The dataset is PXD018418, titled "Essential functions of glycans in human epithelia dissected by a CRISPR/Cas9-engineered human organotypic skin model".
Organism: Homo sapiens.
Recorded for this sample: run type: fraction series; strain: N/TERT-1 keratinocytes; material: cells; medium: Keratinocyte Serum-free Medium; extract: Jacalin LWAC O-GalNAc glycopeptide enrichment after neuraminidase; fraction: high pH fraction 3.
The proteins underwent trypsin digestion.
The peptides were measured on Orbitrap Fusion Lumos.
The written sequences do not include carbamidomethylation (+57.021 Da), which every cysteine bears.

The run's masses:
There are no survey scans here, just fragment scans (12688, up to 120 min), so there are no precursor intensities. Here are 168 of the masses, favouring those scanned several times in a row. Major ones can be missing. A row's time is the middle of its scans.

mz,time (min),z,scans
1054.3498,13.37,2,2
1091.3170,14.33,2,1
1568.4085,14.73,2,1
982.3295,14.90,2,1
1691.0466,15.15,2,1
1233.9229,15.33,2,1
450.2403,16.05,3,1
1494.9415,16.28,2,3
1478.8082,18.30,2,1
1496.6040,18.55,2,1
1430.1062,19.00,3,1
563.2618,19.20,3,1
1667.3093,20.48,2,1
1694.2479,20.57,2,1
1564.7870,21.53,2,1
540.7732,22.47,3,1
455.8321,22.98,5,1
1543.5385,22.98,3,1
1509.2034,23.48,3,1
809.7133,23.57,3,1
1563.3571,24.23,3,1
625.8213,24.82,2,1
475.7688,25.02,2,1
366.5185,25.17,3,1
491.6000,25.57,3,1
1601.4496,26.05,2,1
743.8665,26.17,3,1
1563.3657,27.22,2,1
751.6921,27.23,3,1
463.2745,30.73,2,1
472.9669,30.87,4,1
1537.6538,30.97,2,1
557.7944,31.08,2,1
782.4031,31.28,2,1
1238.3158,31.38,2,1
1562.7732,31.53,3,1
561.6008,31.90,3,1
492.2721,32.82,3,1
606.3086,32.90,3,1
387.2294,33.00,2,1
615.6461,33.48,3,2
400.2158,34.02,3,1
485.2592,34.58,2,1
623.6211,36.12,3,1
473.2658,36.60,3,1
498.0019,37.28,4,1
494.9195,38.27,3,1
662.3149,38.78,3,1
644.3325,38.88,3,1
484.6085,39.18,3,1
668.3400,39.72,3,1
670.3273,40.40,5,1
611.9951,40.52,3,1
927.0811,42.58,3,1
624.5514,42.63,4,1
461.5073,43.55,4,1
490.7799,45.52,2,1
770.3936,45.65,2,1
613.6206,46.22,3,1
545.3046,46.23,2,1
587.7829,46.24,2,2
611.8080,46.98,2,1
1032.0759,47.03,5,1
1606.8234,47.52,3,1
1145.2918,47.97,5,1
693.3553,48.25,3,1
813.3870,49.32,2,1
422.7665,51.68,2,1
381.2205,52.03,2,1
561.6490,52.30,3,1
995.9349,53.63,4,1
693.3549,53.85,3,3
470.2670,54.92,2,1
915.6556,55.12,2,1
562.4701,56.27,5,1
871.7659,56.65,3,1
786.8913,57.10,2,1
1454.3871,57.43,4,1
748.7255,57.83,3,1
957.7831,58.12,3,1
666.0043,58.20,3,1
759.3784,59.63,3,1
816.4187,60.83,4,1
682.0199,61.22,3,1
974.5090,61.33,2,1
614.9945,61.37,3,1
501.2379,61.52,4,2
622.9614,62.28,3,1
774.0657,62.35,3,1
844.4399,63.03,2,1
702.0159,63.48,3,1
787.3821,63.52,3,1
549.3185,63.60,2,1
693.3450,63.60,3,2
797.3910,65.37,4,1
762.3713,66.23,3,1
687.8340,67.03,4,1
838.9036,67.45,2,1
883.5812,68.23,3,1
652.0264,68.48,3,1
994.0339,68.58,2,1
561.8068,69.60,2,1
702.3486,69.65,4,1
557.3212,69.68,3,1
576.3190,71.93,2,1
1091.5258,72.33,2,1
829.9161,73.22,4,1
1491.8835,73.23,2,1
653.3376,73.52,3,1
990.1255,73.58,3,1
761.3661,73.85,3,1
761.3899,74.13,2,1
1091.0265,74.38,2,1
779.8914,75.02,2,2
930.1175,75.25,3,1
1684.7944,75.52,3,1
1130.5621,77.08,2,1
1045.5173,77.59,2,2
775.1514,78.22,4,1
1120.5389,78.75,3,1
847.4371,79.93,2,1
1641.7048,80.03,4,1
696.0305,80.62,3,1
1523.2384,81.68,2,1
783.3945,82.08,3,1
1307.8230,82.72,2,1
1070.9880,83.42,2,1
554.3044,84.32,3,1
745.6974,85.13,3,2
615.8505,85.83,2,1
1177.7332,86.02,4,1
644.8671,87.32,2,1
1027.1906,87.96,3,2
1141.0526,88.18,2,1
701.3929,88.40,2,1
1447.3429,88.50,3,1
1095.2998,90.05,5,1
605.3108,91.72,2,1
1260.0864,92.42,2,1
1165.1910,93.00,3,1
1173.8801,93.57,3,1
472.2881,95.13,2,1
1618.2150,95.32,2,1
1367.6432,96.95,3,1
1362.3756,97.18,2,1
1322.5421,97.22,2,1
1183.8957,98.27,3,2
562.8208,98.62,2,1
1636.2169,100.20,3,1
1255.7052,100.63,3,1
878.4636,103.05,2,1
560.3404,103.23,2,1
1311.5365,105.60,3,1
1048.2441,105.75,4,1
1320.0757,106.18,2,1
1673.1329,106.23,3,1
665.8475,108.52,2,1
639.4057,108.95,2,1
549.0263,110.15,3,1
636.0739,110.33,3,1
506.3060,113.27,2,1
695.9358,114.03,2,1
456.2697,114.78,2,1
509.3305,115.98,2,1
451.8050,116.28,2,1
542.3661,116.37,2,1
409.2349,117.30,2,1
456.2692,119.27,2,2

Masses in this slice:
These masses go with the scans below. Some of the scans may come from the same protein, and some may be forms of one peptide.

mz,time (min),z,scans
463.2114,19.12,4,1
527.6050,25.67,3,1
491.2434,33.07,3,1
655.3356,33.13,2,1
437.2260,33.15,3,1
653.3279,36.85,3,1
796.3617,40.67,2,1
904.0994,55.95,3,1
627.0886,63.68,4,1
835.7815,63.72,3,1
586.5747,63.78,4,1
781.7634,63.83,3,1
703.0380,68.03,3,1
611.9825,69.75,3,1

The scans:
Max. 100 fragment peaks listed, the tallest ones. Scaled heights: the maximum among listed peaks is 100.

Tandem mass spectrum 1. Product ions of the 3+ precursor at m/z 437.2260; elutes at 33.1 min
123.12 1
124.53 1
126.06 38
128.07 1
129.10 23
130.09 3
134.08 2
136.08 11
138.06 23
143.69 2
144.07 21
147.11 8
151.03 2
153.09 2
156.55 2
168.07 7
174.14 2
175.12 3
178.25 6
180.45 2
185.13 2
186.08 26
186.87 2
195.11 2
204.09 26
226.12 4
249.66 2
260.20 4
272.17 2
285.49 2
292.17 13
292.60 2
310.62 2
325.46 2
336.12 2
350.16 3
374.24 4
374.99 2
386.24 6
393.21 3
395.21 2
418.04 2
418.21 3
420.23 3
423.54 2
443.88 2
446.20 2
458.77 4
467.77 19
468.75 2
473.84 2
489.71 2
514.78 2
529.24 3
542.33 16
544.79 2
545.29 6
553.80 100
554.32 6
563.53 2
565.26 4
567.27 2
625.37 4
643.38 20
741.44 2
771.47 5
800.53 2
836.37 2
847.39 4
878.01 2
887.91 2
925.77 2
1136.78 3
Ranked matches:
  GDYKT[Glycan:O-HexNAc1]PANLK (0.90)
From: Protein-tyrosine sulfotransferase 2 (TPST2, O60704)
Peak labels: 553.80: Y0^2+, 204.09: oxonium HexNAc, 186.08: oxonium HexNAc-H2O, 138.06: oxonium HexNAc fragment, 129.10: y1-H2O, 144.07: oxonium HexNAc fragment, 643.38: y6, 467.77: y8^2+, 542.33: y5, 292.17: int(YK), 136.08: immonium Y, 147.11: y1, 168.07: oxonium HexNAc-2H2O, 386.24: y7^2+, 771.47: y7, 458.77: y8-H2O^2+, 565.26: b5, 625.37: y6-H2O, 260.20: y2, 374.24: y3, 847.39: b8, 393.21: int(YKT), 130.09: y1-NH3, 446.20: b4-H2O, 336.12: b3

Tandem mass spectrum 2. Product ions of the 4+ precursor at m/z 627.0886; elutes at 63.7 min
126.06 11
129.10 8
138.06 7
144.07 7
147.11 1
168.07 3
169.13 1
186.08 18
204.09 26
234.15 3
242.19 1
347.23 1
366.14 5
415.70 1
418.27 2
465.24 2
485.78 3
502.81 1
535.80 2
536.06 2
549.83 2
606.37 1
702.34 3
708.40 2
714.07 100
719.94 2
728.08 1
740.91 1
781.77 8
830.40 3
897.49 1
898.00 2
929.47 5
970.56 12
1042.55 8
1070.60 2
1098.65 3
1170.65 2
Ranked matches:
  IERSTDQVIKPVNLEALSK with O-linked sugar of composition HexNAc1Hex1 (+365.132 Da); the site is not settled (0.90)
From: Protein-tyrosine sulfotransferase 2 (TPST2, O60704)
Peak labels: 714.07: Y0^3+, 204.09: oxonium HexNAc, 186.08: oxonium HexNAc-H2O, 970.56: y9, 1042.55: b9, 781.77: Y1^3+, 129.10: y1-H2O, 138.06: oxonium HexNAc fragment, 144.07: oxonium HexNAc fragment, 929.47: b8, 366.14: oxonium HexHexNAc, 168.07: oxonium HexNAc-2H2O, 830.40: b7, 702.34: b6, 1098.65: y10, 485.78: y9^2+, 234.15: y2, 418.27: y4, 1170.65: b10, 465.24: b8^2+, 536.06: Y0^4+ M+1, 1070.60: Y0^2+, 549.83: y10^2+, 719.94: y13^2+, 535.80: Y0^4+, 898.00: b16^2+ M+1, 740.91: b13^2+, 606.37: y11^2+, 347.23: y3, 147.11: y1, 897.49: b16^2+, 242.19: int(IK), 415.70: b7^2+

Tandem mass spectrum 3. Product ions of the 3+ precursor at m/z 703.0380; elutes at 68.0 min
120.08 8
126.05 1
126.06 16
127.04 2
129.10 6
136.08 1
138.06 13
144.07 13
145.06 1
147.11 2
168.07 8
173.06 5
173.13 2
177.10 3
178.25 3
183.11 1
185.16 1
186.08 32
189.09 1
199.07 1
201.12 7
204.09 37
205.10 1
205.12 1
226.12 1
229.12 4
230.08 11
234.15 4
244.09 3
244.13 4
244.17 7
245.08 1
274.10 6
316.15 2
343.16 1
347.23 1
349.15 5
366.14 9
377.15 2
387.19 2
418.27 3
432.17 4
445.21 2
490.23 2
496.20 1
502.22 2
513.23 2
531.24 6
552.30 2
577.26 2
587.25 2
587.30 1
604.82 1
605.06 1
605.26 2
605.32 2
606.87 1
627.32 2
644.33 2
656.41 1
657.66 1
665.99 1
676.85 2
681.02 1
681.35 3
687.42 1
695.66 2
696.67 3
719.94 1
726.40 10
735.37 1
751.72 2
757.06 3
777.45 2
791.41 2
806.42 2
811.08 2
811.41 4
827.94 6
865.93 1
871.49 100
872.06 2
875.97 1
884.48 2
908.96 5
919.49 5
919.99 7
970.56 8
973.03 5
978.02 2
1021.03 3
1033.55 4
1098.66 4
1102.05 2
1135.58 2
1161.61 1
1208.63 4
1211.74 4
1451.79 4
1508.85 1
Ranked matches:
  STDQVIKPVNLEALSK and O-linked sugar of composition HexNAc1Hex1 (+365.132 Da), position not fixed by the fragments (0.90)
From: Protein-tyrosine sulfotransferase 2 (TPST2, O60704)
Peak labels: 871.49: Y0^2+, 204.09: oxonium HexNAc, 186.08: oxonium HexNAc-H2O, 144.07: oxonium HexNAc fragment, 138.06: oxonium HexNAc fragment, 366.14: oxonium HexHexNAc, 970.56: y9, 168.07: oxonium HexNAc-2H2O, 201.12: y4-NH3^2+, 129.10: y1-H2O, 531.24: b5, 973.03: Y1^2+, 1098.66: y10, 234.15: y2, 432.17: b4, 1211.74: y11, 418.27: y4, 244.09: int(DQ), 644.33: b6, 147.11: y1, 513.23: b5-H2O, 777.45: y14^2+, 719.94: y13^2+, 189.09: b2, 347.23: y3, 1508.85: b14, 343.16: int(DQV)

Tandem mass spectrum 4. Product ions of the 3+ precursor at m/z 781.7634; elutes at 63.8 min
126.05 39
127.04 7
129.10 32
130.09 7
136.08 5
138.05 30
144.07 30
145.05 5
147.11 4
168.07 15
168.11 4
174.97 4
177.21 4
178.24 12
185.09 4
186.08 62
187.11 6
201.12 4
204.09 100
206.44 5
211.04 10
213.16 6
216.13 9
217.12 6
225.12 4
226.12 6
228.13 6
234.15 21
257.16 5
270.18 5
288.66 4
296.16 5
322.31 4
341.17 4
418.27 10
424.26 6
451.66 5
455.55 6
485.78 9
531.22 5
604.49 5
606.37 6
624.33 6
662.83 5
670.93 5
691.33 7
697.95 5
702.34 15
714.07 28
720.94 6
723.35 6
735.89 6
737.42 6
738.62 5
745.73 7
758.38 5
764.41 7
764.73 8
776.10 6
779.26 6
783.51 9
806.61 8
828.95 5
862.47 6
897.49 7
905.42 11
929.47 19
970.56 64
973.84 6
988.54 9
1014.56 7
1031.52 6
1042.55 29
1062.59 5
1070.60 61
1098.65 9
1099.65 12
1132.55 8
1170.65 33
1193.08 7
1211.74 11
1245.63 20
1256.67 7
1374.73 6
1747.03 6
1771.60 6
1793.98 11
Ranked matches:
  IERSTDQVIKPVNLEALSK with O-linked sugar of composition HexNAc1 (+203.079 Da) (unlocalised) (0.90)
From: Protein-tyrosine sulfotransferase 2 (TPST2, O60704)
Peak labels: 204.09: oxonium HexNAc, 970.56: y9, 186.08: oxonium HexNAc-H2O, 1070.60: Y0^2+, 1170.65: b10, 129.10: y1-H2O, 138.05: oxonium HexNAc fragment, 144.07: oxonium HexNAc fragment, 1042.55: b9, 714.07: Y0^3+, 234.15: y2, 929.47: b8, 168.07: oxonium HexNAc-2H2O, 702.34: b6, 1099.65: y10 M+1, 1211.74: y11, 1793.98: b16, 418.27: y4, 1098.65: y10, 216.13: y2-H2O, 485.78: y9^2+, 988.54: b18-H2O^2+, 130.09: y1-NH3, 897.49: b16^2+, 1014.56: a9, 624.33: int(PVNLEA), 213.16: int(VI), 217.12: y2-NH3, 228.13: int(QV), 606.37: y11^2+, 424.26: int(PVNL), 201.12: y4-NH3^2+, 147.11: y1, 225.12: b2-H2O

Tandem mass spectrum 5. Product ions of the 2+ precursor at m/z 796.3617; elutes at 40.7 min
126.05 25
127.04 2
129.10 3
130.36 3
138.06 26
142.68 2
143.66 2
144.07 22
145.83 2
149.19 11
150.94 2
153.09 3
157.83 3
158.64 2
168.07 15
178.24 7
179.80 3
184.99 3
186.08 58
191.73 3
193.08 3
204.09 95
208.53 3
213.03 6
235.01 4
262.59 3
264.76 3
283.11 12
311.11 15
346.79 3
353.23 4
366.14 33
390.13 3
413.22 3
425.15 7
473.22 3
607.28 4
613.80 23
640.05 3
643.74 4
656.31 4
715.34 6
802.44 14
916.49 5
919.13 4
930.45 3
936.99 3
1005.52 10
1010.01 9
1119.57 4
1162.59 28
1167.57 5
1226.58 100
Ranked matches: no peptide assigned

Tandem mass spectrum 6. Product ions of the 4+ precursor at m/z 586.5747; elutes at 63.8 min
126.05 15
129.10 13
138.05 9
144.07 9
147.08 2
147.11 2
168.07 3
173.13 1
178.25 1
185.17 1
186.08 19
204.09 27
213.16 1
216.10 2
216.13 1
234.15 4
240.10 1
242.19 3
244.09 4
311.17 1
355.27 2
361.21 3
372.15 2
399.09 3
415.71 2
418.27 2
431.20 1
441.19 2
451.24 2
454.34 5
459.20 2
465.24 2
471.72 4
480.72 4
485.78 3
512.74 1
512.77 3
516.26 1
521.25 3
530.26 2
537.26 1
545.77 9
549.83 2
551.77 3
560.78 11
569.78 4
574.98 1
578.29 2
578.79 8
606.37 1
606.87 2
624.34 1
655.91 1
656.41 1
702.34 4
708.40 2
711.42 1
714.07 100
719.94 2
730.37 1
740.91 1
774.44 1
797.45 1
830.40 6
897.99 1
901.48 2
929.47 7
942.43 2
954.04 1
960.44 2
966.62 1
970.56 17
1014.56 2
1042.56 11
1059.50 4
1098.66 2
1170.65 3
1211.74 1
Ranked matches:
  IERSTDQVIKPVNLEALSK + O-linked sugar of composition HexNAc1 (+203.079 Da) (site open) (0.90)
From: Protein-tyrosine sulfotransferase 2 (TPST2, O60704)
Peak labels: 714.07: Y0^3+, 204.09: oxonium HexNAc, 186.08: oxonium HexNAc-H2O, 970.56: y9, 129.10: y1-H2O, 1042.56: b9, 138.05: oxonium HexNAc fragment, 144.07: oxonium HexNAc fragment, 929.47: b8, 830.40: b7, 702.34: b6, 244.09: int(DQ), 234.15: y2, 485.78: y9^2+, 168.07: oxonium HexNAc-2H2O, 1170.65: b10, 242.19: int(IK), 549.83: y10^2+, 1014.56: a9, 719.94: y13^2+, 216.10: int(DQ-CO), 1098.66: y10, 418.27: y4, 415.71: b7^2+, 901.48: a8, 147.11: y1, 465.24: b8^2+, 954.04: b17^2+, 711.42: y13-NH3^2+, 774.44: y7, 1211.74: y11, 740.91: b13^2+, 311.17: int(PVN), 624.34: int(PVNLEA), 656.41: y12^2+ M+1, 185.17: int(VI-CO), 797.45: b14^2+, 216.13: y2-H2O, 606.37: y11^2+, 213.16: int(VI), 655.91: y12^2+, 574.98: b15^3+

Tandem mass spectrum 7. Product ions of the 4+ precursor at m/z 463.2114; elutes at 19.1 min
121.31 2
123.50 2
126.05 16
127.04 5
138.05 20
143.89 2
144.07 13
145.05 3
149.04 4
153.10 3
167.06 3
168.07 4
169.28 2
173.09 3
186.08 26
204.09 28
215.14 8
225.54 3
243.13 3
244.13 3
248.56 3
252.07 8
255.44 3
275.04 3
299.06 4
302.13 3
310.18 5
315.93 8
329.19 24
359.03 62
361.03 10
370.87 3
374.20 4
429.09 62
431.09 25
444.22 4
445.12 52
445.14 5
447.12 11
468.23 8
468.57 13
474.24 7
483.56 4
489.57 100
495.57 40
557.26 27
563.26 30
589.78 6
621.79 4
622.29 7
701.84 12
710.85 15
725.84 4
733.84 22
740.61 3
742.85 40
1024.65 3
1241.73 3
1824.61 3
Ranked matches: no confident match

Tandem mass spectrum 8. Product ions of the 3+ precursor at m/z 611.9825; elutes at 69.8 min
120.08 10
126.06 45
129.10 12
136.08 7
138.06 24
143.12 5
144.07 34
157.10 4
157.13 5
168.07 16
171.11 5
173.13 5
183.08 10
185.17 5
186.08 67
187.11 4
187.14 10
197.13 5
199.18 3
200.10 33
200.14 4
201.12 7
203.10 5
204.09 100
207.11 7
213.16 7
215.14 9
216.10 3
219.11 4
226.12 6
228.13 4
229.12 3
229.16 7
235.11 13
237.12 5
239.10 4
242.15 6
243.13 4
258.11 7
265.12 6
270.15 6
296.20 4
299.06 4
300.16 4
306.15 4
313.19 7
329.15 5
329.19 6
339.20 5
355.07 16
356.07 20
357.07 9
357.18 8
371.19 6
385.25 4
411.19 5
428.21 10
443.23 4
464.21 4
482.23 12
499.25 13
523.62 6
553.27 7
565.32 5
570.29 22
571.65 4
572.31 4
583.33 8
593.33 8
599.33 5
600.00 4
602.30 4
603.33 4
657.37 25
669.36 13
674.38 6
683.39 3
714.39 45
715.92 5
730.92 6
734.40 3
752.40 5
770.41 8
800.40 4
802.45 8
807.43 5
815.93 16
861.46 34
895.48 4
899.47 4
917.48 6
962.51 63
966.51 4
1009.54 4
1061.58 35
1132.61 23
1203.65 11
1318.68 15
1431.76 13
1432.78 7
Ranked matches:
  AQLDAAVTFGPSQVAR + O-linked sugar of composition HexNAc1 (+203.079 Da) (site open) (0.90)
From: Arylsulfatase A (ARSA, P15289)
Peak labels: 204.09: oxonium HexNAc, 186.08: oxonium HexNAc-H2O, 962.51: y9, 714.39: y7, 1061.58: y10, 861.46: y8, 144.07: oxonium HexNAc fragment, 200.10: b2, 657.37: y6, 138.06: oxonium HexNAc fragment, 1132.61: y11, 570.29: b6, 168.07: oxonium HexNAc-2H2O, 815.93: Y0^2+, 1318.68: y13, 669.36: b7, 499.25: b5, 1431.76: y14, 482.23: b5-NH3, 1203.65: y12, 183.08: b2-NH3, 428.21: b4, 120.08: immonium F, 770.41: b8, 357.18: int(QLD), 553.27: b6-NH3, 258.11: int(DAA), 201.12: int(VT), 313.19: b3, 242.15: int(QL), 329.19: y6^2+, 371.19: int(LDAA), 917.48: b9, 171.11: int(AV), 411.19: b4-NH3, 173.13: int(VT-CO), 143.12: int(AV-CO), 752.40: b8-H2O, 899.47: b9-H2O, 300.16: int(LDA), 306.15: int(TFG), 228.13: int(QV), 200.14: int(QV-CO), 216.10: int(SQ), 229.12: int(LD)

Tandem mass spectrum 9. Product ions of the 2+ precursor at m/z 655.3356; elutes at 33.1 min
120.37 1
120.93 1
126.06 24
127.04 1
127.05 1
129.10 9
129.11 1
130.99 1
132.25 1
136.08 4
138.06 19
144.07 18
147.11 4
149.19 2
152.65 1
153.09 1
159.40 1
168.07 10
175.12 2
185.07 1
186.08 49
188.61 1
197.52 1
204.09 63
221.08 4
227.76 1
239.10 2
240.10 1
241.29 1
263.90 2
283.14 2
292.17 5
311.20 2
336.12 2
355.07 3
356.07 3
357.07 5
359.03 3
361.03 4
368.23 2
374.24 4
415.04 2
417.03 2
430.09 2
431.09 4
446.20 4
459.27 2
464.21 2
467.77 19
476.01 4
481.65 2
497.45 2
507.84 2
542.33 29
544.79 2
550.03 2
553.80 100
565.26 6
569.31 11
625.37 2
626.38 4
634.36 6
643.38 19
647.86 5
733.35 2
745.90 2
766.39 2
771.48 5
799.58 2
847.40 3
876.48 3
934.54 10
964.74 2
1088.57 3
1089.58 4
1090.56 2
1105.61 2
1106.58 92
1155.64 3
Ranked matches:
  GDYKT[Glycan:O-HexNAc1]PANLK (0.90)
From: Protein-tyrosine sulfotransferase 2 (TPST2, O60704)
Peak labels: 553.80: Y0^2+, 1106.58: Y0, 204.09: oxonium HexNAc, 186.08: oxonium HexNAc-H2O, 542.33: y5, 467.77: y8^2+, 643.38: y6, 138.06: oxonium HexNAc fragment, 144.07: oxonium HexNAc fragment, 168.07: oxonium HexNAc-2H2O, 934.54: y8, 129.10: y1-H2O, 565.26: b5, 771.48: y7, 292.17: int(YK), 374.24: y3, 147.11: y1, 136.08: immonium Y, 446.20: b4-H2O, 847.40: b8, 464.21: b4, 733.35: b7, 336.12: b3, 625.37: y6-H2O, 283.14: int(PAN)

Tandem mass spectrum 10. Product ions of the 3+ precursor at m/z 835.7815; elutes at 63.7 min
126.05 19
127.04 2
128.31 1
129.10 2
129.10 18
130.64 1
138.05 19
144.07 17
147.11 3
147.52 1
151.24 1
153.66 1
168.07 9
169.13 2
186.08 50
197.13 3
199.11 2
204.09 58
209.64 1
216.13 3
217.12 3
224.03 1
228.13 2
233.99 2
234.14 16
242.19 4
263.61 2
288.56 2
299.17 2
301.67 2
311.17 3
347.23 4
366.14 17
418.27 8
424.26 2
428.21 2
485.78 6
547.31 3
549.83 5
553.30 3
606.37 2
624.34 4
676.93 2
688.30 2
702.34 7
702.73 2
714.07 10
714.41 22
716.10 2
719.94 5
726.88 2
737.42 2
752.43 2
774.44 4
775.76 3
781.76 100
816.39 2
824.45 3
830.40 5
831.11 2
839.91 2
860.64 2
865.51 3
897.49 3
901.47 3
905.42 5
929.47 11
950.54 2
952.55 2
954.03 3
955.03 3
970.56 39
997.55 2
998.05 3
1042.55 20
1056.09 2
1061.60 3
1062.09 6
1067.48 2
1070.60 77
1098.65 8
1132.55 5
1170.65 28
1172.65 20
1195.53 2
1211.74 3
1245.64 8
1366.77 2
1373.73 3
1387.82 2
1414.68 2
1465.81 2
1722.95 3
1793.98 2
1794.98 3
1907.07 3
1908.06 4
Ranked matches:
  IERSTDQVIKPVNLEALSK, carrying O-linked sugar of composition HexNAc1Hex1 (+365.132 Da) at an undetermined site (0.90)
From: Protein-tyrosine sulfotransferase 2 (TPST2, O60704)
Peak labels: 781.76: Y1^3+, 1070.60: Y0^2+, 204.09: oxonium HexNAc, 186.08: oxonium HexNAc-H2O, 970.56: y9, 1170.65: b10, 714.41: Y0^3+ M+1, 1042.55: b9, 138.05: oxonium HexNAc fragment, 129.10: y1-H2O, 366.14: oxonium HexHexNAc, 144.07: oxonium HexNAc fragment, 234.14: y2, 929.47: b8, 714.07: Y0^3+, 168.07: oxonium HexNAc-2H2O, 418.27: y4, 1098.65: y10, 702.34: b6, 485.78: y9^2+, 719.94: y13^2+, 830.40: b7, 549.83: y10^2+, 347.23: y3, 774.44: y7, 624.34: int(PVNLEA), 1908.06: b17 M+1, 242.19: int(IK), 547.31: y5, 901.47: a8, 147.11: y1, 197.13: int(PV), 897.49: b16^2+, 217.12: y2-NH3, 553.30: int(PVNLE), 1211.74: y11, 1794.98: b16 M+1, 1722.95: b15, 216.13: y2-H2O, 998.05: b18^2+ M+1, 1907.07: b17, 954.03: b17^2+, 311.17: int(PVN), 952.55: y9-H2O, 424.26: int(PVNL), 1793.98: b16, 606.37: y11^2+, 228.13: int(QV), 997.55: b18^2+, 1366.77: b12, 169.13: int(PV-CO), 428.21: int(NLEA)

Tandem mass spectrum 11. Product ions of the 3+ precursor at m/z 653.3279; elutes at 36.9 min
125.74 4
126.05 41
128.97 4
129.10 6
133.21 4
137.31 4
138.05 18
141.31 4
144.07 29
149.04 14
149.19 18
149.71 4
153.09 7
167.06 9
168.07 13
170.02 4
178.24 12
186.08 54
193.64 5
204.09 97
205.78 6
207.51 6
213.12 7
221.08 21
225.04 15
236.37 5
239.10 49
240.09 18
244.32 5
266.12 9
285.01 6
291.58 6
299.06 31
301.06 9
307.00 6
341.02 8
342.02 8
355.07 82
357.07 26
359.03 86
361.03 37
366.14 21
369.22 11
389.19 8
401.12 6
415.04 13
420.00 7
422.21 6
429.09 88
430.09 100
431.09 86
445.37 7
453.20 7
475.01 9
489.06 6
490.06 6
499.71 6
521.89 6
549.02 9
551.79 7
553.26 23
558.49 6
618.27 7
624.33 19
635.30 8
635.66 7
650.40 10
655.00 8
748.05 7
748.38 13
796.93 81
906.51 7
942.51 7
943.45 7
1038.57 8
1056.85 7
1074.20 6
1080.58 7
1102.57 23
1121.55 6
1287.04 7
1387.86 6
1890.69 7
Ranked matches: none found

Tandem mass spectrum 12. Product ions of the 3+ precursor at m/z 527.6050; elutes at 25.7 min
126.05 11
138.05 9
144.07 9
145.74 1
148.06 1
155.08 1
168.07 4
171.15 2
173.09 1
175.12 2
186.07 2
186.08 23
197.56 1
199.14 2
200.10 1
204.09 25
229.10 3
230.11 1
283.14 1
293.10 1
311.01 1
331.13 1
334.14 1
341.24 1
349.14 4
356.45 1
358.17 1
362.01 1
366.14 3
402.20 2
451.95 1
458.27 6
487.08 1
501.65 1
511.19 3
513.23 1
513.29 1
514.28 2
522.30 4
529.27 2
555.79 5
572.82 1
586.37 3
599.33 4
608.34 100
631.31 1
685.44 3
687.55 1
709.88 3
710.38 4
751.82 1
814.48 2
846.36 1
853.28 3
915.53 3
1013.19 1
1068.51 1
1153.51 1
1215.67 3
Ranked matches:
  ATQTEVKPSVR plus O-linked sugar of composition HexNAc1Hex1 (+365.132 Da), site not determined (0.90)
From: Endothelial lipase (LIPG, Q9Y5X9)
Peak labels: 608.34: Y0^2+, 204.09: oxonium HexNAc, 186.08: oxonium HexNAc-H2O, 138.05: oxonium HexNAc fragment, 144.07: oxonium HexNAc fragment, 458.27: y4, 168.07: oxonium HexNAc-2H2O, 710.38: Y1^2+ M+1, 522.30: y9^2+, 366.14: oxonium HexHexNAc, 1215.67: Y0, 586.37: y5, 685.44: y6, 915.53: y8, 709.88: Y1^2+, 814.48: y7, 402.20: b4, 175.12: y1, 155.08: b2-H2O, 572.82: y10^2+, 283.14: b3-H2O, 513.23: b5-H2O, 173.09: b2, 513.29: y9-H2O^2+, 230.11: int(TQ)

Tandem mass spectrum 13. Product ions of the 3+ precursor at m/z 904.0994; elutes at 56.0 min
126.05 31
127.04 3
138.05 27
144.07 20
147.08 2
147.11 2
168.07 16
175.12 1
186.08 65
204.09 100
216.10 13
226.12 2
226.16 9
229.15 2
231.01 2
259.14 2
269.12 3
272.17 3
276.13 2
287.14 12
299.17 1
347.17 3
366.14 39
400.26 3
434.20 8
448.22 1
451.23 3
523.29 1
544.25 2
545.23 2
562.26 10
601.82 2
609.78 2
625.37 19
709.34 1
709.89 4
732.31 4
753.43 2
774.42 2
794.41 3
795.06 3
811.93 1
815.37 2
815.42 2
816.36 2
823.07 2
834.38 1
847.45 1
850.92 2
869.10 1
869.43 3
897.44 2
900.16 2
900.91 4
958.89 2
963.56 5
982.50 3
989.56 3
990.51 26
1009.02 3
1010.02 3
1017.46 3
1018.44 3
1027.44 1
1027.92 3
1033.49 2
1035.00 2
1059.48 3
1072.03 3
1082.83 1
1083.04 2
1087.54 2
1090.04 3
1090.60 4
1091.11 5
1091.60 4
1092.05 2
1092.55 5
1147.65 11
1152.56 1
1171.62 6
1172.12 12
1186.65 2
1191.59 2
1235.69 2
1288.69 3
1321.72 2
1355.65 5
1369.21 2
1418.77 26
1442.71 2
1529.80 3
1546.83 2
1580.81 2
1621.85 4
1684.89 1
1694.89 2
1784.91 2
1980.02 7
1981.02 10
Ranked matches:
  NTAFQPSSPSPLQPQGPVK, carrying O-linked sugar of composition HexNAc2Hex2 (+730.264 Da) at an undetermined site (0.90)
From: Isoform 2 of Thrombospondin type-1 domain-containing protein 1 (THSD1, Q9NS62-2)
Peak labels: 204.09: oxonium HexNAc, 186.08: oxonium HexNAc-H2O, 366.14: oxonium HexHexNAc, 138.05: oxonium HexNAc fragment, 1418.77: y14, 990.51: Y0^2+, 144.07: oxonium HexNAc fragment, 625.37: y6, 168.07: oxonium HexNAc-2H2O, 216.10: b2, 287.14: b3, 1147.65: y11, 1981.02: Y0 M+1, 562.26: b5, 434.20: b4, 1980.02: Y0, 1355.65: b13, 963.56: y9, 1092.55: Y1^2+ M+1, 709.89: y14^2+, 400.26: y4, 1529.80: y15-NH3, 269.12: b3-H2O, 347.17: int(AFQ), 1017.46: b10, 1546.83: y15, 544.25: b5-H2O, 1092.05: Y1^2+, 815.37: b8-H2O, 229.15: y2-NH3, 816.36: b8-NH3, 226.12: int(QP), 545.23: b5-NH3, 147.11: y1, 1321.72: y13, 753.43: y7, 276.13: int(FQ), 259.14: a3, 523.29: int(PSPLQ), 448.22: int(TAFQ), 847.45: y16^2+

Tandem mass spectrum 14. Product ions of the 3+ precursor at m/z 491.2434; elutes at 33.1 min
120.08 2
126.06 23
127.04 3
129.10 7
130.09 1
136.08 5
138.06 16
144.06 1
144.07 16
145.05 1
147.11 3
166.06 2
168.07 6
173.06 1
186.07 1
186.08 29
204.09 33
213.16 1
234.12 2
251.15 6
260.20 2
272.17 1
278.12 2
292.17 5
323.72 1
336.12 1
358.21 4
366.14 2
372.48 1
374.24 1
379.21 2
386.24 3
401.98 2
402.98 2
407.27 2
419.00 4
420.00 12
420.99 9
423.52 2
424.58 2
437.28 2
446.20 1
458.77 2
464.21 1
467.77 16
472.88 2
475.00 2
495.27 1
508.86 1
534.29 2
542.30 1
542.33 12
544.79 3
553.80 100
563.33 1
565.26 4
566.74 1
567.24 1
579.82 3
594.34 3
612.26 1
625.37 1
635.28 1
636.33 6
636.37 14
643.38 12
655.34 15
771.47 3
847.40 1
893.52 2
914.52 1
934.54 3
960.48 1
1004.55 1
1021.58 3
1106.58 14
Ranked matches:
  GDYKT[Glycan:O-HexNAc1Hex1]PANLK (0.90)
From: Protein-tyrosine sulfotransferase 2 (TPST2, O60704)
Peak labels: 553.80: Y0^2+, 204.09: oxonium HexNAc, 186.08: oxonium HexNAc-H2O, 138.06: oxonium HexNAc fragment, 144.07: oxonium HexNAc fragment, 467.77: y8^2+, 655.34: Y1^2+, 1106.58: Y0, 542.33: y5, 643.38: y6, 129.10: y1-H2O, 168.07: oxonium HexNAc-2H2O, 292.17: int(YK), 136.08: immonium Y, 565.26: b5, 386.24: y7^2+, 147.11: y1, 771.47: y7, 934.54: y8, 458.77: y8-H2O^2+, 366.14: oxonium HexHexNAc, 260.20: y2, 847.40: b8, 446.20: b4-H2O, 130.09: y1-NH3, 464.21: b4, 374.24: y3, 173.06: b2, 336.12: b3, 625.37: y6-H2O, 960.48: b9

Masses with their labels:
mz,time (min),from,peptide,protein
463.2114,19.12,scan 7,no label,-
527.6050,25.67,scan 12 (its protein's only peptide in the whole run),ATQTEVKPSVR + O-linked sugar of composition HexNAc1Hex1 (+365.132 Da) (site open),LIPG (rests on one peptide)
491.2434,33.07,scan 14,GDYKT[Glycan:O-HexNAc1Hex1]PANLK,TPST2
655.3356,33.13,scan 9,GDYKT[Glycan:O-HexNAc1]PANLK,TPST2
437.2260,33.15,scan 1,GDYKT[Glycan:O-HexNAc1]PANLK,TPST2
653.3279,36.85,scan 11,no label,-
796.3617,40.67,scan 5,no label,-
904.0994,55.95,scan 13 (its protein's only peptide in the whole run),NTAFQPSSPSPLQPQGPVK + O-linked sugar of composition HexNAc2Hex2 (+730.264 Da) (site open),THSD1 (rests on one peptide)
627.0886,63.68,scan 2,IERSTDQVIKPVNLEALSK with O-linked sugar of composition HexNAc1Hex1 (+365.132 Da); the site is not settled,TPST2
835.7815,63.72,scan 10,IERSTDQVIKPVNLEALSK + O-linked sugar of composition HexNAc1Hex1 (+365.132 Da) (site open),TPST2
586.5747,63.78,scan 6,"IERSTDQVIKPVNLEALSK and O-linked sugar of composition HexNAc1 (+203.079 Da), position not fixed by the fragments",TPST2
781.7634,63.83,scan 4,"IERSTDQVIKPVNLEALSK, carrying O-linked sugar of composition HexNAc1 (+203.079 Da) at an undetermined site",TPST2
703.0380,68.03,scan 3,"STDQVIKPVNLEALSK and O-linked sugar of composition HexNAc1Hex1 (+365.132 Da), position not fixed by the fragments",TPST2
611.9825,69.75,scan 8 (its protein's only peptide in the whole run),"AQLDAAVTFGPSQVAR plus O-linked sugar of composition HexNAc1 (+203.079 Da), site not determined",ARSA (rests on one peptide)

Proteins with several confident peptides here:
- Scans 1, 2, 3, 4, 6, 9, 10 and 14: 3 peptides of Protein-tyrosine sulfotransferase 2 (TPST2, O60704). These scans cover residues 282-300 and 351-360 of its 377 residues.